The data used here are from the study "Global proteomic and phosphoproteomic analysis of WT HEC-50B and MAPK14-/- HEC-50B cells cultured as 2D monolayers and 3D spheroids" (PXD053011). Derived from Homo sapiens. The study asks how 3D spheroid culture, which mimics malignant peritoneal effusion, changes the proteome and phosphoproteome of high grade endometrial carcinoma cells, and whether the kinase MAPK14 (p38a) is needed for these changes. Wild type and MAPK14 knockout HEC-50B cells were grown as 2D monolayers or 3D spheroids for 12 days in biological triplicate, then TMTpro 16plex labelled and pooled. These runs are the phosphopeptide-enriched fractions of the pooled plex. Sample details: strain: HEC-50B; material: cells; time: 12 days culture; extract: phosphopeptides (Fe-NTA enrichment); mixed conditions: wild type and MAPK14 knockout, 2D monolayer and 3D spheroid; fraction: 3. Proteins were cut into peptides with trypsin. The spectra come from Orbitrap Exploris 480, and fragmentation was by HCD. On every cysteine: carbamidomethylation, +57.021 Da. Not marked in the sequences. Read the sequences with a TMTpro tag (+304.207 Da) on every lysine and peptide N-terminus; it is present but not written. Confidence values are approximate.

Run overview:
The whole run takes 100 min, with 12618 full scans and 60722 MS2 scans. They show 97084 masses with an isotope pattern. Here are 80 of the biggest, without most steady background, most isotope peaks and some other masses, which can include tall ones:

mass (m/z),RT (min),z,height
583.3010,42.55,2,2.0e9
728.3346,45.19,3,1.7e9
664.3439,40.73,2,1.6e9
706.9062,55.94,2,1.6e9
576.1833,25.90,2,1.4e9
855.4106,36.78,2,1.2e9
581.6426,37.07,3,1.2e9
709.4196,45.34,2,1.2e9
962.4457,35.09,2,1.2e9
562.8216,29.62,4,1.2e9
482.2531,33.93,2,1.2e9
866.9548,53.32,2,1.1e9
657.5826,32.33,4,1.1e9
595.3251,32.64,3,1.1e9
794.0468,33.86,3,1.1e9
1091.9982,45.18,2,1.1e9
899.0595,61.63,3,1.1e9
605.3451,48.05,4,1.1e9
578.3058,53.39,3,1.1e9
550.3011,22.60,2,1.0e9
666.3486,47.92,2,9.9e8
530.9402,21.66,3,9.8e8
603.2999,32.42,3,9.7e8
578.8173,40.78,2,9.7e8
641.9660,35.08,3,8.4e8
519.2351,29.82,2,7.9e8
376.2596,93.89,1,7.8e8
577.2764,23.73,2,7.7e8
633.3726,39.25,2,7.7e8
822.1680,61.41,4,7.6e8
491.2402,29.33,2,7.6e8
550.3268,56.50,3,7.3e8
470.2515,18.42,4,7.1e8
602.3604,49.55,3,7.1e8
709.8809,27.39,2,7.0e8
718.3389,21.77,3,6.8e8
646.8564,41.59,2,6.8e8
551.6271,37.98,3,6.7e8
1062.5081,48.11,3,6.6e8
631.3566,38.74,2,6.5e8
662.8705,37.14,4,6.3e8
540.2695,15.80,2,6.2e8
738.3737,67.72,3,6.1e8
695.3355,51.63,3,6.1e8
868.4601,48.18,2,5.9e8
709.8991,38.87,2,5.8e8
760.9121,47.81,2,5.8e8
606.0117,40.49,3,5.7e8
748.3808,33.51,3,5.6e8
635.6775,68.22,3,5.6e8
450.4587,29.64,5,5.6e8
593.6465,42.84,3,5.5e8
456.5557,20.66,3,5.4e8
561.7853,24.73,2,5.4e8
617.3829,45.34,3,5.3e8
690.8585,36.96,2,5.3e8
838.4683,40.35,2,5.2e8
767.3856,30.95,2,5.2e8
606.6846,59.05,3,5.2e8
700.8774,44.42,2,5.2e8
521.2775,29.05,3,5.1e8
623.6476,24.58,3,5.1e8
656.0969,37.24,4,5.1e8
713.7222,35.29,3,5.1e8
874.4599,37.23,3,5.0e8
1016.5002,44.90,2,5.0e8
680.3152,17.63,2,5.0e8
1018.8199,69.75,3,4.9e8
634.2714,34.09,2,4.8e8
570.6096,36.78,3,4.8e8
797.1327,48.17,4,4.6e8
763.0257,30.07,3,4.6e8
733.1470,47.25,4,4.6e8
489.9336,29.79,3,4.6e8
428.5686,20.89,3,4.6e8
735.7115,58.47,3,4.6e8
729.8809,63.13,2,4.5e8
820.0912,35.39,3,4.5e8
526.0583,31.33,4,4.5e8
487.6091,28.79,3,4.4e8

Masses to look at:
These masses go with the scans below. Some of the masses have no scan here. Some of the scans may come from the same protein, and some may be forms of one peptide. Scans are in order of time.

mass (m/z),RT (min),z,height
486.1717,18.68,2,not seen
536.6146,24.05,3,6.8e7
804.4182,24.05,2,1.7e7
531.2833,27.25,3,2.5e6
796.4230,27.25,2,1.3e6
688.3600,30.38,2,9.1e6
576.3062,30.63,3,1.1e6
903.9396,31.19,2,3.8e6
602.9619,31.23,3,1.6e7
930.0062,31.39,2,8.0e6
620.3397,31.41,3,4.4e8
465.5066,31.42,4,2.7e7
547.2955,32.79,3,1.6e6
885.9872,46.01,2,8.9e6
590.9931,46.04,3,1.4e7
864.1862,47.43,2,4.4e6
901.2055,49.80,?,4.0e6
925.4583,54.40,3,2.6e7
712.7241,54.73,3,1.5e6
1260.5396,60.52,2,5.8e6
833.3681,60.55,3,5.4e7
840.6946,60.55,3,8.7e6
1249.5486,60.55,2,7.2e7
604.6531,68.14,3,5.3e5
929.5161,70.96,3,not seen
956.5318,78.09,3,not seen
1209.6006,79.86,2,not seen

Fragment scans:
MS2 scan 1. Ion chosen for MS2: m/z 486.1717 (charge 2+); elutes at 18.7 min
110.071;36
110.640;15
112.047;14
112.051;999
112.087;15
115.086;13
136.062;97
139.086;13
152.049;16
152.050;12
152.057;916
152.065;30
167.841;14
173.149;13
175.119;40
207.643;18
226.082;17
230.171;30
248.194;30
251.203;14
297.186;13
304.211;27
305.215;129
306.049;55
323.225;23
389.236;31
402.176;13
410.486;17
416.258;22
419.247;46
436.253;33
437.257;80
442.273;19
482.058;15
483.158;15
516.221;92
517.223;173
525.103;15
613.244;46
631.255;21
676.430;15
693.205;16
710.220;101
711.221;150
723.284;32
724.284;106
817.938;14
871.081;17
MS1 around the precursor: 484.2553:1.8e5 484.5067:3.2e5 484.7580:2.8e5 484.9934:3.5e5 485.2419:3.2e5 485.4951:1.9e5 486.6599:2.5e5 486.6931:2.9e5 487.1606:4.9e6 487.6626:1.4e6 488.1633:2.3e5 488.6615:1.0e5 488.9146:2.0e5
Candidate: no confident match

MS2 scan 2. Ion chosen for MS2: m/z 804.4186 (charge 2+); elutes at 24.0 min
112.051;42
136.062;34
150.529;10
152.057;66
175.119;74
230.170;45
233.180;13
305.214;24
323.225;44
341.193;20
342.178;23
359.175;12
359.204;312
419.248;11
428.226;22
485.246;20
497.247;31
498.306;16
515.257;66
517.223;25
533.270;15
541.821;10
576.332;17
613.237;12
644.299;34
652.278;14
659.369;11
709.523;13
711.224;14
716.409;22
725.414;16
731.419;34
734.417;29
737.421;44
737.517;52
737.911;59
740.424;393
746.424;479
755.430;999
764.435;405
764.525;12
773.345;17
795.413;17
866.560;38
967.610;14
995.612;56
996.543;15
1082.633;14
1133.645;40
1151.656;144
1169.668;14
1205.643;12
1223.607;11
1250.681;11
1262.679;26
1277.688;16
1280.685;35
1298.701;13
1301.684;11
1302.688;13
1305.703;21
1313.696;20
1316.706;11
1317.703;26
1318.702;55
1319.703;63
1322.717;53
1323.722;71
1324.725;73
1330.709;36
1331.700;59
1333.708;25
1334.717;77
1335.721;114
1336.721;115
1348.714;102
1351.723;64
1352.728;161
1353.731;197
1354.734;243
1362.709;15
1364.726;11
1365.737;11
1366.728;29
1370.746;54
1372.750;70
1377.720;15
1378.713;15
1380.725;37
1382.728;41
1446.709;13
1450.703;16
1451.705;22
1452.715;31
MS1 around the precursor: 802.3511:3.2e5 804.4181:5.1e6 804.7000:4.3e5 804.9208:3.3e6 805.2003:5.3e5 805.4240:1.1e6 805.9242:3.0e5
Candidate: KEESS(+79.97)PSR
Estimated confidence: near certain
Lower-ranked matches: none close
What each peak is:
m/z 175.119: y1
m/z 305.214: tag ion
m/z 341.193: y3-H2O
m/z 342.178: y3-NH3
m/z 359.204: y3
m/z 428.226: y4-H3PO4
m/z 515.257: y5-H3PO4
m/z 541.821: b4(2+)
m/z 576.332: b5-H3PO4(2+)
m/z 613.237: y5
m/z 644.299: y6-H3PO4
m/z 709.523: a1
m/z 737.517: b1
m/z 755.430: parent-H3PO4(2+)
m/z 773.345: y7-H3PO4
m/z 795.413: parent-H2O(2+)
m/z 866.560: b2
m/z 967.610: a3
m/z 995.612: b3
m/z 1082.633: b4
m/z 1151.656: b5-H3PO4

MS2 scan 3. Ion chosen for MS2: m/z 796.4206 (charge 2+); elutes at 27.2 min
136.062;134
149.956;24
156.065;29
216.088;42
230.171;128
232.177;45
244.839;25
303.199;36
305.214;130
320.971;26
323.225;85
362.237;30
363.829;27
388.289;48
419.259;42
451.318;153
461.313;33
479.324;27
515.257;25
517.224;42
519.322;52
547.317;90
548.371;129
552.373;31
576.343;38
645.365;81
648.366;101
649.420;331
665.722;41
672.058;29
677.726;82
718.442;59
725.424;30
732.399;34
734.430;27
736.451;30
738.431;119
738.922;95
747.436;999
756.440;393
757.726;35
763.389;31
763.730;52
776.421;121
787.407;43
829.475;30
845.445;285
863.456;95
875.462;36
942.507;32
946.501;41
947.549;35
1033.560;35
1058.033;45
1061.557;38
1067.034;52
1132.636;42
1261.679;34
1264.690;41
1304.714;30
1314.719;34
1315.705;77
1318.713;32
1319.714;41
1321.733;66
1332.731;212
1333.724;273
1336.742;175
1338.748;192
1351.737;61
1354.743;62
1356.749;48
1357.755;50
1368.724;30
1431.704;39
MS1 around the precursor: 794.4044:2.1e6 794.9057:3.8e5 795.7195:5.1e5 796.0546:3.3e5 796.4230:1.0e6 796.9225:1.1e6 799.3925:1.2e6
Candidate: GGQTQS(+79.97)PTK
Estimated confidence: near certain
Lower-ranked matches: none close
What each peak is:
m/z 305.214: tag ion
m/z 362.237: b1
m/z 419.259: b2
m/z 451.318: y1
m/z 519.322: a3
m/z 547.317: b3
m/z 552.373: y2
m/z 648.366: b4
m/z 649.420: y3
m/z 718.442: y4-H3PO4
m/z 747.436: parent-H3PO4(2+)
m/z 776.421: b5
m/z 787.407: parent-H2O(2+)
m/z 845.445: b6-H3PO4
m/z 942.507: b7-H3PO4
m/z 947.549: y6-H3PO4
m/z 1132.636: y8-H3PO4

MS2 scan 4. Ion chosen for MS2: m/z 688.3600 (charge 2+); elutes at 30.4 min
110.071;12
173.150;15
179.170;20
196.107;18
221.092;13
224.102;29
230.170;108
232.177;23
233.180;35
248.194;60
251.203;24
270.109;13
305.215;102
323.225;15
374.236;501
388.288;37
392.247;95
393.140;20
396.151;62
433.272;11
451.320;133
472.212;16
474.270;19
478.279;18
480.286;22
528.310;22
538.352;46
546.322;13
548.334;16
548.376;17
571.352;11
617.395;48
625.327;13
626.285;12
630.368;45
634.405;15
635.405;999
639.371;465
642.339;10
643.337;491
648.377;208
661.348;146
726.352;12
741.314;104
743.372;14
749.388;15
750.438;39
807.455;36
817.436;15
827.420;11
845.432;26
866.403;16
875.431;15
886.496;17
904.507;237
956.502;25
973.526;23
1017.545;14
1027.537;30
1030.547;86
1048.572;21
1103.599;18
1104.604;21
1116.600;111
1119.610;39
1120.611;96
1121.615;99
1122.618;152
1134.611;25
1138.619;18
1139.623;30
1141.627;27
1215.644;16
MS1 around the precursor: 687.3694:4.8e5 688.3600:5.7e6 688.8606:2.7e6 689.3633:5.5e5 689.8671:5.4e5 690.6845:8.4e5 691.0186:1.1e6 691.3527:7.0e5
Candidate: S(+79.97)PGDPSK
Estimated confidence: near certain
Lower-ranked matches: none close
What each peak is:
m/z 270.109: PGD internal
m/z 305.215: tag ion
m/z 451.320: y1
m/z 472.212: b1
m/z 528.310: b3-H3PO4
m/z 538.352: y2
m/z 617.395: y3-H2O
m/z 626.285: b3
m/z 635.405: y3
m/z 639.371: parent-H3PO4(2+)
m/z 643.337: b4-H3PO4
m/z 741.314: b4
m/z 750.438: y4
m/z 807.455: y5
m/z 827.420: b6-H3PO4
m/z 886.496: y6-H2O
m/z 904.507: y6

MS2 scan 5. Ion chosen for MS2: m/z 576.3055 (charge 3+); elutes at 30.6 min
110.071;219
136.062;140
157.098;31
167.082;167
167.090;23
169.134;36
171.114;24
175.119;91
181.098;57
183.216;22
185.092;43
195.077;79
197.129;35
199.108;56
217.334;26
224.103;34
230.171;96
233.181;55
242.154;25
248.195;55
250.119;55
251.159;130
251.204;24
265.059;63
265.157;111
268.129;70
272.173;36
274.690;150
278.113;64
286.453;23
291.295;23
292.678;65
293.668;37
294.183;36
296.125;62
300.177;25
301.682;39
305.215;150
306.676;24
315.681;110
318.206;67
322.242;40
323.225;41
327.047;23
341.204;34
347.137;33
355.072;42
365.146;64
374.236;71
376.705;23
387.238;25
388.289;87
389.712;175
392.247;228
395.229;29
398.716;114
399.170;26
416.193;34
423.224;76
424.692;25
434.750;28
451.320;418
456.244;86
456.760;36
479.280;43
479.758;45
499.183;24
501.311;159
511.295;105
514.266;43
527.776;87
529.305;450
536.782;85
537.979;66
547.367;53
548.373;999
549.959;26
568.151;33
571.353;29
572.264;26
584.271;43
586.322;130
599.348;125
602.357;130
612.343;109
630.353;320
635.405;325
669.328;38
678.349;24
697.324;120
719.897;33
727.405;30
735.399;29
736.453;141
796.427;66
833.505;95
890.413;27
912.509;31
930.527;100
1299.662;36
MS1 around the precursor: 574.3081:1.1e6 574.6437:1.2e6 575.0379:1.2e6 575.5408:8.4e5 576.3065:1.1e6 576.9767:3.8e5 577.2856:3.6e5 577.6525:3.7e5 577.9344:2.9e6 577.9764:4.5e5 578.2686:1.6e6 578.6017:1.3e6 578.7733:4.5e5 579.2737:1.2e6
Candidate: SHTPS(+79.97)PTSPK
Estimated confidence: near certain
Lower-ranked matches: none close
What each peak is:
m/z 110.071: imm(H)
m/z 157.098: SP-CO internal
m/z 167.082: SP-H2O internal
m/z 171.114: TP-CO internal
m/z 181.098: TP-H2O internal
m/z 185.092: SP internal
m/z 199.108: TP internal
m/z 265.059: PS(+79.97) internal
m/z 265.157: b2(2+)
m/z 274.690: y2(2+)
m/z 305.215: tag ion
m/z 306.676: b3-H2O(2+)
m/z 315.681: b3(2+)
m/z 318.206: y3(2+)
m/z 392.247: b1
m/z 398.716: b5-H3PO4(2+)
m/z 451.320: y1
m/z 501.311: a2
m/z 511.295: b2-H2O
m/z 529.305: b2
m/z 548.373: y2
m/z 602.357: a3
m/z 612.343: b3-H2O
m/z 630.353: b3
m/z 635.405: y3
m/z 727.405: b4
m/z 736.453: y4
m/z 796.427: b5-H3PO4
m/z 833.505: y5

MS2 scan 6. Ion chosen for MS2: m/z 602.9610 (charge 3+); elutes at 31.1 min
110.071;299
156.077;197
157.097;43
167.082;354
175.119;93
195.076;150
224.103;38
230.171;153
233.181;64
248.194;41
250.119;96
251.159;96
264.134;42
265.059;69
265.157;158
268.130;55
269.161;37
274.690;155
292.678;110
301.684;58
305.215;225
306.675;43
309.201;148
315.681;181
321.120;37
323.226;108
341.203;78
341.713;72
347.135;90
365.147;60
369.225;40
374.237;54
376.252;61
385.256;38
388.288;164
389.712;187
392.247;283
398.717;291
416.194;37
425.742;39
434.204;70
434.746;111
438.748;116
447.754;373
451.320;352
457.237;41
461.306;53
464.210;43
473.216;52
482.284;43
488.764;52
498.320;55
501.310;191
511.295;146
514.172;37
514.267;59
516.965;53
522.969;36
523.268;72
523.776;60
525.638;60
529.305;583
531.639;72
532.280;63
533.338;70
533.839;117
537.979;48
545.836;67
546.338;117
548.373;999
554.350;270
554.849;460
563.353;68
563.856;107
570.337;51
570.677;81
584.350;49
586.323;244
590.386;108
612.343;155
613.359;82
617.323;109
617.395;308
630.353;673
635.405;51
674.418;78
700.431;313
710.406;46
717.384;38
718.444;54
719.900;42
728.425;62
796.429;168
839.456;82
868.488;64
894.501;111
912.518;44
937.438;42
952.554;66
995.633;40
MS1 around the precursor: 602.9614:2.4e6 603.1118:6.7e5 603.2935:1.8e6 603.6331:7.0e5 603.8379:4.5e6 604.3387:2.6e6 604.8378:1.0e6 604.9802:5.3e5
Against scan 5, the neutral mass is about 79.97 Da heavier. The peaks in common include scan 5's b1, b2, b2(2+), b3, b3(2+), y1, y2 and y2(2+).
Candidate: SHTPS(+79.97)PTS(+79.97)PK
Estimated confidence: very likely
Lower-ranked matches: SHTPS(+79.97)PT(+79.97)SPK (long shot)
What each peak is for the leading candidate:
m/z 110.071: imm(H)
m/z 265.059: PS(+79.97) internal
m/z 265.157: b2(2+)
m/z 274.690: y2(2+)
m/z 305.215: tag ion
m/z 306.675: b3-H2O(2+)
m/z 309.201: y3-H3PO4(2+)
m/z 315.681: b3(2+)
m/z 392.247: b1
m/z 398.717: b5-H3PO4(2+)
m/z 451.320: y1
m/z 457.237: y5(2+)
m/z 501.310: a2
m/z 511.295: b2-H2O
m/z 529.305: b2
m/z 548.373: y2
m/z 612.343: b3-H2O
m/z 617.395: y3-H3PO4
m/z 630.353: b3
m/z 718.444: y4-H3PO4
m/z 796.429: b5-H3PO4

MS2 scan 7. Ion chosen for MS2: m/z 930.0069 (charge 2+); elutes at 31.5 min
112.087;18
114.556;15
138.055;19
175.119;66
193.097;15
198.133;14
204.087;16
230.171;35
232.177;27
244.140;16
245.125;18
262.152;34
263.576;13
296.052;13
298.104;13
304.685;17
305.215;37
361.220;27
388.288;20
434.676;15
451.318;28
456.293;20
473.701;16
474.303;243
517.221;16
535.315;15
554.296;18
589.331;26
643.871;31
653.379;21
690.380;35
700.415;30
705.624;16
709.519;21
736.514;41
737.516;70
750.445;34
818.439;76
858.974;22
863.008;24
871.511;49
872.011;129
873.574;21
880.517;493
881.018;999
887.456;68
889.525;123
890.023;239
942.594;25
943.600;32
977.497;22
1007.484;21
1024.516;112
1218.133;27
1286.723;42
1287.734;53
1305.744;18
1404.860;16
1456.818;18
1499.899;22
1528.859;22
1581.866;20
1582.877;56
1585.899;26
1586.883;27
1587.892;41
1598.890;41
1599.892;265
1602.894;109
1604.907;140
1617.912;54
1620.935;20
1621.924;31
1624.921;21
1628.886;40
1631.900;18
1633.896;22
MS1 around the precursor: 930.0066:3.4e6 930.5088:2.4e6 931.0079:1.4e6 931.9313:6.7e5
Candidate: KHS(+79.97)QTDLVSR
Estimated confidence: near certain
Lower-ranked matches: none close
What each peak is:
m/z 112.087: imm(R-NH3)
m/z 175.119: y1
m/z 244.140: y2-H2O
m/z 245.125: y2-NH3
m/z 262.152: y2
m/z 305.215: tag ion
m/z 361.220: y3
m/z 456.293: y4-H2O
m/z 474.303: y4
m/z 589.331: y5
m/z 690.380: y6
m/z 709.519: a1
m/z 737.516: b1
m/z 750.445: b8-H3PO4(2+)
m/z 818.439: y7
m/z 881.018: parent-H3PO4(2+)
m/z 887.456: y8-H3PO4
m/z 943.600: b3-H3PO4
m/z 1024.516: y9-H3PO4
m/z 1287.734: b6-H3PO4

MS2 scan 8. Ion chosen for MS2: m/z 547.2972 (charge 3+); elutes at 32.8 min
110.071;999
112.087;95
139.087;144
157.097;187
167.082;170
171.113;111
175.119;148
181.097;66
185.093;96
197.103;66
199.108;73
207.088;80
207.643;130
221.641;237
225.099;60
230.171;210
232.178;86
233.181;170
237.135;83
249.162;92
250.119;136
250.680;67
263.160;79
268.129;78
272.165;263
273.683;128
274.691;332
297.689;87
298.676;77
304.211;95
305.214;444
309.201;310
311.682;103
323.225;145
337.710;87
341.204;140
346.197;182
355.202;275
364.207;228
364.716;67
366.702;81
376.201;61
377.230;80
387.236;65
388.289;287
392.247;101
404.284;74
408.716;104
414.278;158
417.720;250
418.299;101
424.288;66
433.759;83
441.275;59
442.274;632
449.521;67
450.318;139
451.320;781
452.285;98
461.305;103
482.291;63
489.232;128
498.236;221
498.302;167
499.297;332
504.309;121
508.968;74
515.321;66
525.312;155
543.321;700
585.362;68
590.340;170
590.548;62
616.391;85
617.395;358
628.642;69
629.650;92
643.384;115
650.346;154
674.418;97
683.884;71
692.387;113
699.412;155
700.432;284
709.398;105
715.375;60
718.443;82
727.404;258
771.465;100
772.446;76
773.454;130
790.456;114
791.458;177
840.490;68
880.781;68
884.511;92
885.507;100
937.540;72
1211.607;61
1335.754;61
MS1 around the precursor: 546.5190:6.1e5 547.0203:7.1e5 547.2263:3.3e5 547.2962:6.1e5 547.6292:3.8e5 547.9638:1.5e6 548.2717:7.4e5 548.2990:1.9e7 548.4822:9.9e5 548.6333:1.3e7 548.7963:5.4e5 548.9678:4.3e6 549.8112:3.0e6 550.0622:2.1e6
Against scan 5, the neutral mass is about 87.02 Da lighter. Shared peaks include that scan's y1 and y2(2+). Shifted by that mass, divided by the ion's charge: scan 5's b2 to 442.274 (b1 here), b2(2+) to 221.641 (b1(2+) here), b3 to 543.321 (b2 here), b3(2+) to 272.165 (b2(2+) here).
Candidate: HTPSPTS(+79.97)PK
Estimated confidence: near certain
Lower-ranked matches: none close
What each peak is:
m/z 110.071: imm(H)
m/z 157.097: PS-CO internal
m/z 167.082: PS-H2O internal
m/z 171.113: TP-CO internal
m/z 181.097: TP-H2O internal
m/z 185.093: PS internal
m/z 199.108: TP internal
m/z 221.641: b1(2+)
m/z 263.160: b2-H2O(2+)
m/z 272.165: b2(2+)
m/z 274.691: y2(2+)
m/z 305.214: tag ion
m/z 309.201: y3-H3PO4(2+)
m/z 311.682: b3-H2O(2+)
m/z 355.202: b4-H2O(2+)
m/z 364.207: b4(2+)
m/z 408.716: y4(2+)
m/z 414.278: a1
m/z 442.274: b1
m/z 451.320: y1
m/z 525.312: b2-H2O
m/z 543.321: b2
m/z 617.395: y3-H3PO4
m/z 699.412: a4
m/z 709.398: b4-H2O
m/z 715.375: y3
m/z 718.443: y4-H3PO4
m/z 727.404: b4

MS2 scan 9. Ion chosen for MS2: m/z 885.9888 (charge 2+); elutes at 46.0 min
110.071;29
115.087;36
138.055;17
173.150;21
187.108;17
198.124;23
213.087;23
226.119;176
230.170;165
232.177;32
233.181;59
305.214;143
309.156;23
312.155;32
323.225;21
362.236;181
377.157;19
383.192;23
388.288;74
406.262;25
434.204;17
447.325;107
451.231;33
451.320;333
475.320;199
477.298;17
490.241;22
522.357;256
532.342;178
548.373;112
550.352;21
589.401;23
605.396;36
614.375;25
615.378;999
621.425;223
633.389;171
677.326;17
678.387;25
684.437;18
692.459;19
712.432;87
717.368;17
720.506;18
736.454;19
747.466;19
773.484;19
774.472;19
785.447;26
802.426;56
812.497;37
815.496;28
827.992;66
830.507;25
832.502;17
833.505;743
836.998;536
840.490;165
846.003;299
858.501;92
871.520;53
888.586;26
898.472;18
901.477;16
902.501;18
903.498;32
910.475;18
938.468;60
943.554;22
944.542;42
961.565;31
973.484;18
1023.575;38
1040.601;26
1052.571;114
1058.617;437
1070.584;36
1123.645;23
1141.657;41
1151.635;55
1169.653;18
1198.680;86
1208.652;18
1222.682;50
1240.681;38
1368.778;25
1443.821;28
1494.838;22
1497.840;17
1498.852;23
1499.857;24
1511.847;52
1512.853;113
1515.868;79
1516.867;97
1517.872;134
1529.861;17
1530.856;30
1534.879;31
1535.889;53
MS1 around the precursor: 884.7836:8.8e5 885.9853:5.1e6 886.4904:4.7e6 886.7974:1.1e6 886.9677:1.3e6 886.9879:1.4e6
Candidate: GIGT(+79.97)PQPDVAK
Estimated confidence: near certain
Lower-ranked matches: none close
What each peak is:
m/z 198.124: PQ-CO internal
m/z 213.087: PD internal
m/z 226.119: PQ internal
m/z 305.214: tag ion
m/z 312.155: PDV internal
m/z 362.236: b1
m/z 383.192: PDVA internal
m/z 447.325: a2
m/z 451.320: y1
m/z 475.320: b2
m/z 522.357: y2
m/z 532.342: b3
m/z 615.378: b4-H3PO4
m/z 621.425: y3
m/z 712.432: b5-H3PO4
m/z 736.454: y4
m/z 815.496: y5-H2O
m/z 833.505: y5
m/z 836.998: parent-H3PO4(2+)
m/z 840.490: b6-H3PO4
m/z 910.475: a6
m/z 938.468: b6
m/z 943.554: y6-H2O
m/z 944.542: y6-NH3
m/z 961.565: y6
m/z 1040.601: y7-H2O
m/z 1052.571: b8-H3PO4
m/z 1058.617: y7
m/z 1141.657: y8-H3PO4
m/z 1151.635: b9-H3PO4
m/z 1198.680: y9-H3PO4
m/z 1222.682: b10-H3PO4

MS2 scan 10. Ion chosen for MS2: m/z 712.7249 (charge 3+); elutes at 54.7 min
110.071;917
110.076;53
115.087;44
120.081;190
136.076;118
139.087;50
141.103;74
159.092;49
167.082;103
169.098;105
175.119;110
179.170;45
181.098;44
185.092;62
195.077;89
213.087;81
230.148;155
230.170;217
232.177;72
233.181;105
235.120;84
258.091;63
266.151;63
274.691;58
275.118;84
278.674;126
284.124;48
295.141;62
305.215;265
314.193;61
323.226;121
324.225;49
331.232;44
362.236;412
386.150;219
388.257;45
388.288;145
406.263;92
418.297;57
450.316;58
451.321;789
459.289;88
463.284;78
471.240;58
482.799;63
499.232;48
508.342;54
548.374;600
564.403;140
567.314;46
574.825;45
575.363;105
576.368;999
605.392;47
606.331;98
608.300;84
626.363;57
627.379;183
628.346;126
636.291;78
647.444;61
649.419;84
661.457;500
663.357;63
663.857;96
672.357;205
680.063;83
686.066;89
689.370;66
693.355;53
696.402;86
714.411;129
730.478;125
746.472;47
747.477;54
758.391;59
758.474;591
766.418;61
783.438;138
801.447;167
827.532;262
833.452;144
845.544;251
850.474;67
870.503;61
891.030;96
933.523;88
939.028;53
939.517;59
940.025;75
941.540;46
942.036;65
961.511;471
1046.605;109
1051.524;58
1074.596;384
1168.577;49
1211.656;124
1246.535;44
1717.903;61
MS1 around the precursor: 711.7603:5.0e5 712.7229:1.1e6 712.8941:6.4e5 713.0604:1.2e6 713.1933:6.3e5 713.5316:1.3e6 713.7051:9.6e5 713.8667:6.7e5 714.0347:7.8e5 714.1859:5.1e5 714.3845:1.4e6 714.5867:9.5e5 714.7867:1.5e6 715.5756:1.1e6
Candidate: TGLPCQIHPS(+79.97)PLK
Estimated confidence: near certain
Lower-ranked matches: none close
What each peak is:
m/z 110.071: imm(H)
m/z 235.120: HP internal
m/z 258.091: PC internal
m/z 305.215: tag ion
m/z 331.232: y3(2+)
m/z 386.150: PCQ internal
m/z 406.263: b1
m/z 451.321: y1
m/z 463.284: b2
m/z 482.799: y6-H3PO4(2+)
m/z 499.232: LPCQ internal
m/z 548.374: a3
m/z 564.403: y2
m/z 576.368: b3
m/z 606.331: b8(2+)
m/z 636.291: PCQIH internal
m/z 661.457: y3
m/z 680.063: parent-H3PO4(3+)
m/z 689.370: b10-H3PO4(2+)
m/z 730.478: y4-H3PO4
m/z 827.532: y5-H3PO4
m/z 833.452: b5
m/z 961.511: b6
m/z 1046.605: a7
m/z 1074.596: b7
m/z 1211.656: b8

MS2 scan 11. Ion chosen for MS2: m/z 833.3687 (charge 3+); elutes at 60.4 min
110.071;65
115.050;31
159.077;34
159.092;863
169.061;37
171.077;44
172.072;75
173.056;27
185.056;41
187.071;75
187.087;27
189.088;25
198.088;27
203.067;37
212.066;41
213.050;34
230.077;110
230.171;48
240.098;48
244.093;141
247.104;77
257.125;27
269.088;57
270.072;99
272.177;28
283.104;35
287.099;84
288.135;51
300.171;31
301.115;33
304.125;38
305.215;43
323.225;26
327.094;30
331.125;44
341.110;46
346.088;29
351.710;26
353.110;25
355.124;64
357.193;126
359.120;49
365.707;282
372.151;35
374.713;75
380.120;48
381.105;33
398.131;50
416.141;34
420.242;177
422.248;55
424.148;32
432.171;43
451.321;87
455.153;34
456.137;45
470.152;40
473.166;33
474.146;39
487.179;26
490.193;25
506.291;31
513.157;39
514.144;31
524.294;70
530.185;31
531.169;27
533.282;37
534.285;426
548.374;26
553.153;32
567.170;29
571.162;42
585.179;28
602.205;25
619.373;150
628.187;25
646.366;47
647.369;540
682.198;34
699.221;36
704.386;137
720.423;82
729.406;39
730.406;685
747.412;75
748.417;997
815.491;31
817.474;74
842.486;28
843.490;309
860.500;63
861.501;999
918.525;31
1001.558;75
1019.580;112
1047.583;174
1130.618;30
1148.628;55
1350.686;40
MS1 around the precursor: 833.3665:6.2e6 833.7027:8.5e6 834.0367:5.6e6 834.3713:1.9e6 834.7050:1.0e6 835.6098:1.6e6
Candidate: DNLTLWTSDQQDDDGGEGNN
Estimated confidence: near certain
Lower-ranked matches: none close
What each peak is:
m/z 115.050: y1-H2O
m/z 159.077: GE-CO internal
m/z 159.092: imm(W)
m/z 169.061: GE-H2O internal
m/z 171.077: TS-H2O internal
m/z 172.072: GN internal
m/z 173.056: DG internal
m/z 185.056: SD-H2O internal
m/z 187.071: GE internal
m/z 189.088: TS internal
m/z 203.067: SD internal
m/z 230.077: y2-NH3
m/z 244.093: DQ internal
m/z 247.104: y2
m/z 257.125: QQ internal
m/z 272.177: LW-CO internal
m/z 283.104: EGN-H2O internal
m/z 287.099: y3-NH3
m/z 288.135: WT internal
m/z 300.171: LW internal
m/z 301.115: EGN internal
m/z 304.125: y3
m/z 305.215: tag ion
m/z 331.125: SDQ internal
m/z 346.088: DDD internal
m/z 359.120: QDD internal
m/z 372.151: DQQ internal
m/z 416.141: y4-NH3
m/z 420.242: b1
m/z 432.171: TSDQ internal
m/z 473.166: y5-NH3
m/z 474.146: QDDD internal
m/z 487.179: DQQD internal
m/z 490.193: y5
m/z 506.291: a2
m/z 530.185: y6-NH3
m/z 534.285: b2
m/z 619.373: a3
m/z 647.369: b3
m/z 720.423: a4
m/z 730.406: b4-H2O
m/z 748.417: b4
m/z 843.490: b5-H2O
m/z 861.501: b5
m/z 1019.580: a6
m/z 1047.583: b6
m/z 1130.618: b7-H2O
m/z 1148.628: b7
m/z 1350.686: b9

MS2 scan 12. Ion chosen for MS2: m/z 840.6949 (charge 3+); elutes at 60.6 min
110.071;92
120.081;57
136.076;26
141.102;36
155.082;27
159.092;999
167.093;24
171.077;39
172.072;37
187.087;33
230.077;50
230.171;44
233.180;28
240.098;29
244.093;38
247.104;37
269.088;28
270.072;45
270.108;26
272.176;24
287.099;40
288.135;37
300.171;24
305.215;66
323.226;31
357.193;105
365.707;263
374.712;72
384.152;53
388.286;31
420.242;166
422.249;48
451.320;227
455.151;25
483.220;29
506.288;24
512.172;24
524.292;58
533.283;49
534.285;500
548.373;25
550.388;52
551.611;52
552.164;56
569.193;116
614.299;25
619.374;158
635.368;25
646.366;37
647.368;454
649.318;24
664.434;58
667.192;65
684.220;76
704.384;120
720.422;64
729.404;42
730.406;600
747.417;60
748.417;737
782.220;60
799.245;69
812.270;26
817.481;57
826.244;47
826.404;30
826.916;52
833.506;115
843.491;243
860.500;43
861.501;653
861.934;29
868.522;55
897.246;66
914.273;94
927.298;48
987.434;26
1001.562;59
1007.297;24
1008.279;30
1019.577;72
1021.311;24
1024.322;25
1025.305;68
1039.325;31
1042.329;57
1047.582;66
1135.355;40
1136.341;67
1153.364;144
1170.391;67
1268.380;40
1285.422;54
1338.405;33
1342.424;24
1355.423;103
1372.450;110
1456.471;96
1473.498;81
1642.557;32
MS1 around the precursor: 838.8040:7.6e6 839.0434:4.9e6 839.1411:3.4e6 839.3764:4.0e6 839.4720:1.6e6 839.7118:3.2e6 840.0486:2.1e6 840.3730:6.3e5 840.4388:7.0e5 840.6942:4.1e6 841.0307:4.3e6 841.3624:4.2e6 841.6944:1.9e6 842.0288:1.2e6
Against scan 11, the neutral mass is about 21.98 Da heavier. Shared peaks include that scan's b1, b2, b3, b4, b5, b6 and y2. Shifted by that mass: that scan's y5 to 512.172.
Candidate: DNLTLWTSDQQDDDGGEGNN and a sodium ion in place of a proton (+21.982 Da), position not fixed by the fragments
Estimated confidence: very likely
Lower-ranked matches: none close
What each peak is:
m/z 159.092: imm(W)
m/z 172.072: GN internal
m/z 230.077: y2-NH3
m/z 244.093: DQ internal
m/z 247.104: y2
m/z 272.176: LW-CO internal
m/z 287.099: y3-NH3
m/z 288.135: WT internal
m/z 300.171: LW internal
m/z 305.215: tag ion
m/z 420.242: b1
m/z 455.151: y4
m/z 506.288: a2
m/z 512.172: y5
m/z 534.285: b2
m/z 552.164: y6-NH3
m/z 569.193: y6
m/z 619.374: a3
m/z 647.368: b3
m/z 667.192: y7-NH3
m/z 684.220: y7
m/z 720.422: a4
m/z 730.406: b4-H2O
m/z 748.417: b4
m/z 782.220: y8-NH3
m/z 799.245: y8
m/z 833.506: a5
m/z 843.491: b5-H2O
m/z 861.501: b5
m/z 897.246: y9-NH3
m/z 914.273: y9
m/z 1024.322: y10-H2O
m/z 1025.305: y10-NH3
m/z 1042.329: y10
m/z 1047.582: b6
m/z 1153.364: y11-NH3
m/z 1170.391: y11
m/z 1268.380: y12-NH3
m/z 1285.422: y12
m/z 1355.423: y13-NH3
m/z 1372.450: y13
m/z 1456.471: y14-NH3
m/z 1473.498: y14
m/z 1642.557: y15-NH3

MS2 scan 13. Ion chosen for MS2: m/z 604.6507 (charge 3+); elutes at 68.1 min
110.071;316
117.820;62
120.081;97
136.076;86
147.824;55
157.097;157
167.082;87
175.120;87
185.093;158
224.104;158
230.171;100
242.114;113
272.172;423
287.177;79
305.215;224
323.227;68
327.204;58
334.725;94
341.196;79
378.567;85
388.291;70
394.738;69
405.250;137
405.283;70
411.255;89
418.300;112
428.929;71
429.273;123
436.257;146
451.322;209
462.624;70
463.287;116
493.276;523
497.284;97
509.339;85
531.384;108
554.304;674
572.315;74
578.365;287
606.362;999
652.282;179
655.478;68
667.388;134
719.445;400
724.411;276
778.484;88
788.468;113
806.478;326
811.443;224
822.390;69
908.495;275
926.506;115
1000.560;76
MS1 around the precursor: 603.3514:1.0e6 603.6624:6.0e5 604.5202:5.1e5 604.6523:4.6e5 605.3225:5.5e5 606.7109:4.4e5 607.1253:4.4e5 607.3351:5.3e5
Candidate: MGLLSPSGIGGVS(+79.97)PR
Estimated confidence: near certain
Lower-ranked matches: none close
What each peak is:
m/z 157.097: GV internal
m/z 167.082: SP-H2O internal
m/z 175.120: y1
m/z 185.093: SP internal
m/z 224.104: PSG-H2O internal
m/z 242.114: PSG internal
m/z 272.172: y2
m/z 305.215: tag ion
m/z 327.204: IGGV internal
m/z 341.196: y3-H3PO4
m/z 436.257: b1
m/z 493.276: b2
m/z 497.284: y5-H3PO4
m/z 554.304: y6-H3PO4
m/z 578.365: a3
m/z 606.362: b3
m/z 652.282: y6
m/z 667.388: y7-H3PO4
m/z 719.445: b4
m/z 724.411: y8-H3PO4
m/z 778.484: a5
m/z 788.468: b5-H2O
m/z 806.478: b5
m/z 811.443: y9-H3PO4
m/z 822.390: y8
m/z 908.495: y10-H3PO4

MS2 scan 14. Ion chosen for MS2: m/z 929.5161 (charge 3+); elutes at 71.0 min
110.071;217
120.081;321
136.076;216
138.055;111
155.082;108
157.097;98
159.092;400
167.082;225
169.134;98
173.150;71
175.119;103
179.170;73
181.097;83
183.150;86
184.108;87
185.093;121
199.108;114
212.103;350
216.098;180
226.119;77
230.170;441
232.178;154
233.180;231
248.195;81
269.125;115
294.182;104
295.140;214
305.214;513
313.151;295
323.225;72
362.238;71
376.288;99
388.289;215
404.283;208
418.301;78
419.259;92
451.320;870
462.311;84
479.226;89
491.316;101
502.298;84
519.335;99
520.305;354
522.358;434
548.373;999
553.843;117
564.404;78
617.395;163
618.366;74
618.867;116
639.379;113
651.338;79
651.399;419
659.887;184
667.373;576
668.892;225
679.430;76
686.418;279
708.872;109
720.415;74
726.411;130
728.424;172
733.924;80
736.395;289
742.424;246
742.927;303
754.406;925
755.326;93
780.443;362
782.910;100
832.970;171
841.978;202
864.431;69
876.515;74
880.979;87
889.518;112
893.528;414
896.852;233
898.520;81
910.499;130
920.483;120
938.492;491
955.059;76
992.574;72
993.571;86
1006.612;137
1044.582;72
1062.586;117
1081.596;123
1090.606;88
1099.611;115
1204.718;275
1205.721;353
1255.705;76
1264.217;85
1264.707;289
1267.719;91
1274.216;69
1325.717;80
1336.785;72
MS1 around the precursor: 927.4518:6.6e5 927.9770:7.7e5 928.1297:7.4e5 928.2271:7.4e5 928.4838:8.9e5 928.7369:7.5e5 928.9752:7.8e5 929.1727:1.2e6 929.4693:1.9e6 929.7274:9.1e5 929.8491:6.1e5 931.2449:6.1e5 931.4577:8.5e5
Candidate: VSKNS(+79.97)ETFPTILEEAK at M+1
Estimated confidence: near certain
Lower-ranked matches: none close
What each peak is:
m/z 120.081: imm(F)
m/z 305.214: tag ion
m/z 376.288: a1
m/z 404.283: b1
m/z 451.320: y1
m/z 462.311: b3(2+)
m/z 491.316: b2
m/z 519.335: b4(2+)
m/z 522.358: y2
m/z 553.843: b5-H3PO4(2+)
m/z 618.366: b6-H3PO4(2+)
m/z 618.867: b6-H3PO4(2+) 13C
m/z 651.399: y3
m/z 668.892: b7-H3PO4(2+)
m/z 708.872: b7-H2O(2+)
m/z 742.424: b8-H3PO4(2+)
m/z 742.927: b8-H3PO4(2+) 13C
m/z 780.443: y4
m/z 893.528: y5
m/z 938.492: b11-NH3(2+)
m/z 1006.612: y6
m/z 1204.718: y8
m/z 1205.721: y8 13C
m/z 1336.785: b7-H3PO4

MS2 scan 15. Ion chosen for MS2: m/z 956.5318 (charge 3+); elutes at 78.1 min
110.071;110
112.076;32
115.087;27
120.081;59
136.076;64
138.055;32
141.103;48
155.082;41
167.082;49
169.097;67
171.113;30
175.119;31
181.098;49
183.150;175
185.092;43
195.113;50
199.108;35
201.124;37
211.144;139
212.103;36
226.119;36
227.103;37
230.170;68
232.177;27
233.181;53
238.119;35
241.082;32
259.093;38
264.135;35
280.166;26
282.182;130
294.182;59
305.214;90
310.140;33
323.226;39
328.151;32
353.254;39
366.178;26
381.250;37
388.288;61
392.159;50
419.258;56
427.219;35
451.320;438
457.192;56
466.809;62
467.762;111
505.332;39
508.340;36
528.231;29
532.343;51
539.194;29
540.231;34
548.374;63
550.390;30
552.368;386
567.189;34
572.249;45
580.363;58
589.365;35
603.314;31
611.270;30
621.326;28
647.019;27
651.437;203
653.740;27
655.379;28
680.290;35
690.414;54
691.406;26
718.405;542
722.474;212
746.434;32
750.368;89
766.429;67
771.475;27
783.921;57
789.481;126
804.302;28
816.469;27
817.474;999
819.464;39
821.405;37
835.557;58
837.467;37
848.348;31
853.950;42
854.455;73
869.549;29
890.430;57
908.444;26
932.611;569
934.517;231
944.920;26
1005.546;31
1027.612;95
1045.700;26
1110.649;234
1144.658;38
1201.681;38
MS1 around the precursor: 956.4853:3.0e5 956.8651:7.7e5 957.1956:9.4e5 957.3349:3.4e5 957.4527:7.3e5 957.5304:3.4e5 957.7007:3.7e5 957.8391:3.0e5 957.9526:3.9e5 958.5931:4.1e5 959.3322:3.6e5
Candidate: NLGEVPLT(+79.97)PTEEASLPLAVTK
Estimated confidence: very likely
Lower-ranked matches: none close
What each peak is:
m/z 171.113: LG internal
m/z 181.098: PT-H2O internal
m/z 183.150: PL-CO internal
m/z 199.108: PT internal
m/z 201.124: SL internal
m/z 211.144: PL internal
m/z 241.082: EE-H2O internal
m/z 259.093: EE internal
m/z 282.182: PLA internal
m/z 305.214: tag ion
m/z 310.140: PTE-H2O internal
m/z 328.151: PTE internal
m/z 381.250: PLAV internal
m/z 392.159: PLT(+79.97) internal
m/z 419.258: b1
m/z 451.320: y1
m/z 457.192: PTEE internal
m/z 466.809: y6(2+)
m/z 528.231: PTEEA internal
m/z 532.343: b2
m/z 552.368: y2
m/z 589.365: b3
m/z 651.437: y3
m/z 690.414: a4
m/z 718.405: b4
m/z 722.474: y4
m/z 789.481: a5
m/z 817.474: b5
m/z 835.557: y5
m/z 932.611: y6
m/z 1027.612: b7
m/z 1045.700: y7
m/z 1110.649: b8-H3PO4

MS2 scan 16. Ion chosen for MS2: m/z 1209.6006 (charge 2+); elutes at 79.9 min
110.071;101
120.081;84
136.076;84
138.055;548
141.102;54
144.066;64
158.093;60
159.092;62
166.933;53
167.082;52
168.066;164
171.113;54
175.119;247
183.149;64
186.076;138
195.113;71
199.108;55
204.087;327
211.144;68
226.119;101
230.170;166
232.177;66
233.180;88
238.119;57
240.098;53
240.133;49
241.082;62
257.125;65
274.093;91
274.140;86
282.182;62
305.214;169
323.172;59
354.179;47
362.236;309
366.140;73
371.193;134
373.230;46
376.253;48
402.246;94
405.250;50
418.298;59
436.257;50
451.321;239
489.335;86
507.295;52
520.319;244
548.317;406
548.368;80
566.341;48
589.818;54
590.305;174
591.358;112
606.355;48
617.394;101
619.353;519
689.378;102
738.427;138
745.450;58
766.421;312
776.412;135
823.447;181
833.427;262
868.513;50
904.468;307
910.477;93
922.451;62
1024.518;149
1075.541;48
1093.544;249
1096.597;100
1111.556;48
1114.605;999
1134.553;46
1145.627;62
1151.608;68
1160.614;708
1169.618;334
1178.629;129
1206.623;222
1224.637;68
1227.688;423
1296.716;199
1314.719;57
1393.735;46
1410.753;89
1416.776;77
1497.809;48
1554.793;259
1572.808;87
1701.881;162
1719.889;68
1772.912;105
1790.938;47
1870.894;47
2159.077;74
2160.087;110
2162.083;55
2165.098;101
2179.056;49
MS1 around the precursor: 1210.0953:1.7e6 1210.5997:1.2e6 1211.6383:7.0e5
Candidate: GWAFGSNS(+79.97)LPIAGSVGMGVAR
Estimated confidence: near certain
Lower-ranked matches: none close
What each peak is:
m/z 120.081: imm(F)
m/z 158.093: y1-NH3
m/z 159.092: imm(W)
m/z 171.113: VA internal
m/z 175.119: y1
m/z 183.149: LP-CO internal
m/z 211.144: LP internal
m/z 282.182: PIA internal
m/z 305.214: tag ion
m/z 362.236: b1
m/z 402.246: y4
m/z 520.319: a2
m/z 548.317: b2
m/z 590.305: y6
m/z 591.358: a3
m/z 619.353: b3
m/z 689.378: y7
m/z 738.427: a4
m/z 766.421: b4
m/z 776.412: y8
m/z 823.447: b5
m/z 833.427: y9
m/z 904.468: y10
m/z 910.477: b6
m/z 1024.518: b7
m/z 1093.544: b8-H3PO4
m/z 1096.597: y12-H2O
m/z 1114.605: y12
m/z 1160.614: parent-H3PO4(2+)
m/z 1206.623: b9-H3PO4
m/z 1227.688: y13
m/z 1296.716: y14-H3PO4
m/z 1410.753: y15-H3PO4
m/z 1701.881: y18-H3PO4
m/z 1772.912: y19-H3PO4
m/z 1870.894: y19

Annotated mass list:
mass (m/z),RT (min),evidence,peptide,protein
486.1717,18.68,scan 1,unlabelled,-
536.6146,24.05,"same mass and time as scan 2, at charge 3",KEESS(+79.97)PSR,CAP2
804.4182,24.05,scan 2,KEESS(+79.97)PSR,CAP2
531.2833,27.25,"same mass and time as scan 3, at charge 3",GGQTQS(+79.97)PTK,CAP2
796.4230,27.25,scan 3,GGQTQS(+79.97)PTK,CAP2
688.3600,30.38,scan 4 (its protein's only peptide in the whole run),S(+79.97)PGDPSK,TPPP (rests on one peptide)
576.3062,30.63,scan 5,SHTPS(+79.97)PTSPK,CAP2
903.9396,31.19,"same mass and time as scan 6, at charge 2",SHTPS(+79.97)PTS(+79.97)PK (site uncertain),CAP2
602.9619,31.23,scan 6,SHTPS(+79.97)PTS(+79.97)PK (site uncertain),CAP2
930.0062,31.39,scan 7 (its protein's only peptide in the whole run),KHS(+79.97)QTDLVSR,TP53I11 (rests on one peptide)
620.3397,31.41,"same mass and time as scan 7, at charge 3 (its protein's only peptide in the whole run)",KHS(+79.97)QTDLVSR,TP53I11 (rests on one peptide)
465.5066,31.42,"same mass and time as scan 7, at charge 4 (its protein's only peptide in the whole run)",KHS(+79.97)QTDLVSR,TP53I11 (rests on one peptide)
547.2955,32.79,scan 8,HTPSPTS(+79.97)PK,CAP2
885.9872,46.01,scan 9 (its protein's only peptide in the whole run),GIGT(+79.97)PQPDVAK,ZHX2 (rests on one peptide)
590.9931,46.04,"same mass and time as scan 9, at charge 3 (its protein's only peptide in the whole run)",GIGT(+79.97)PQPDVAK,ZHX2 (rests on one peptide)
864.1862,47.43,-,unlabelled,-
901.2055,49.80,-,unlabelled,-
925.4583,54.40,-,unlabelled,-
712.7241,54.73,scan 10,TGLPCQIHPS(+79.97)PLK,SAMD4B
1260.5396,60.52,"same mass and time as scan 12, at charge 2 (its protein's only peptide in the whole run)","DNLTLWTSDQQDDDGGEGNN plus a sodium ion in place of a proton (+21.982 Da), site not determined",YWHAG (rests on one peptide)
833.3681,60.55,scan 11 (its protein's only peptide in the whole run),DNLTLWTSDQQDDDGGEGNN,YWHAG (rests on one peptide)
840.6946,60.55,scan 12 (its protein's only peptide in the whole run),"DNLTLWTSDQQDDDGGEGNN, carrying a sodium ion in place of a proton (+21.982 Da) at an undetermined site",YWHAG (rests on one peptide)
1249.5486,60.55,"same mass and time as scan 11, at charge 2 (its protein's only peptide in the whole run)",DNLTLWTSDQQDDDGGEGNN,YWHAG (rests on one peptide)
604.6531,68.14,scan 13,MGLLSPSGIGGVS(+79.97)PR,SAMD4B
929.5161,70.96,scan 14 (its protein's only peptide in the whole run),VSKNS(+79.97)ETFPTILEEAK at M+1,DIAPH1 (rests on one peptide)
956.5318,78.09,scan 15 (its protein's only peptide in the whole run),NLGEVPLT(+79.97)PTEEASLPLAVTK,NBEAL2 (rests on one peptide)
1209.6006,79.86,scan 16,GWAFGSNS(+79.97)LPIAGSVGMGVAR,SAMD4B

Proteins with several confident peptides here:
- Scans 2, 3, 5, 6 and 8: 4 peptides of Adenylyl cyclase-associated protein 2 (CAP2, P40123). These scans cover residues 253-260 and 296-314 of its 477 residues.
- Scans 10, 13 and 16: 3 peptides of Protein Smaug homolog 2 (SAMD4B, Q5PRF9). These scans cover residues 222-234, 550-570 and 588-602 of its 694 residues.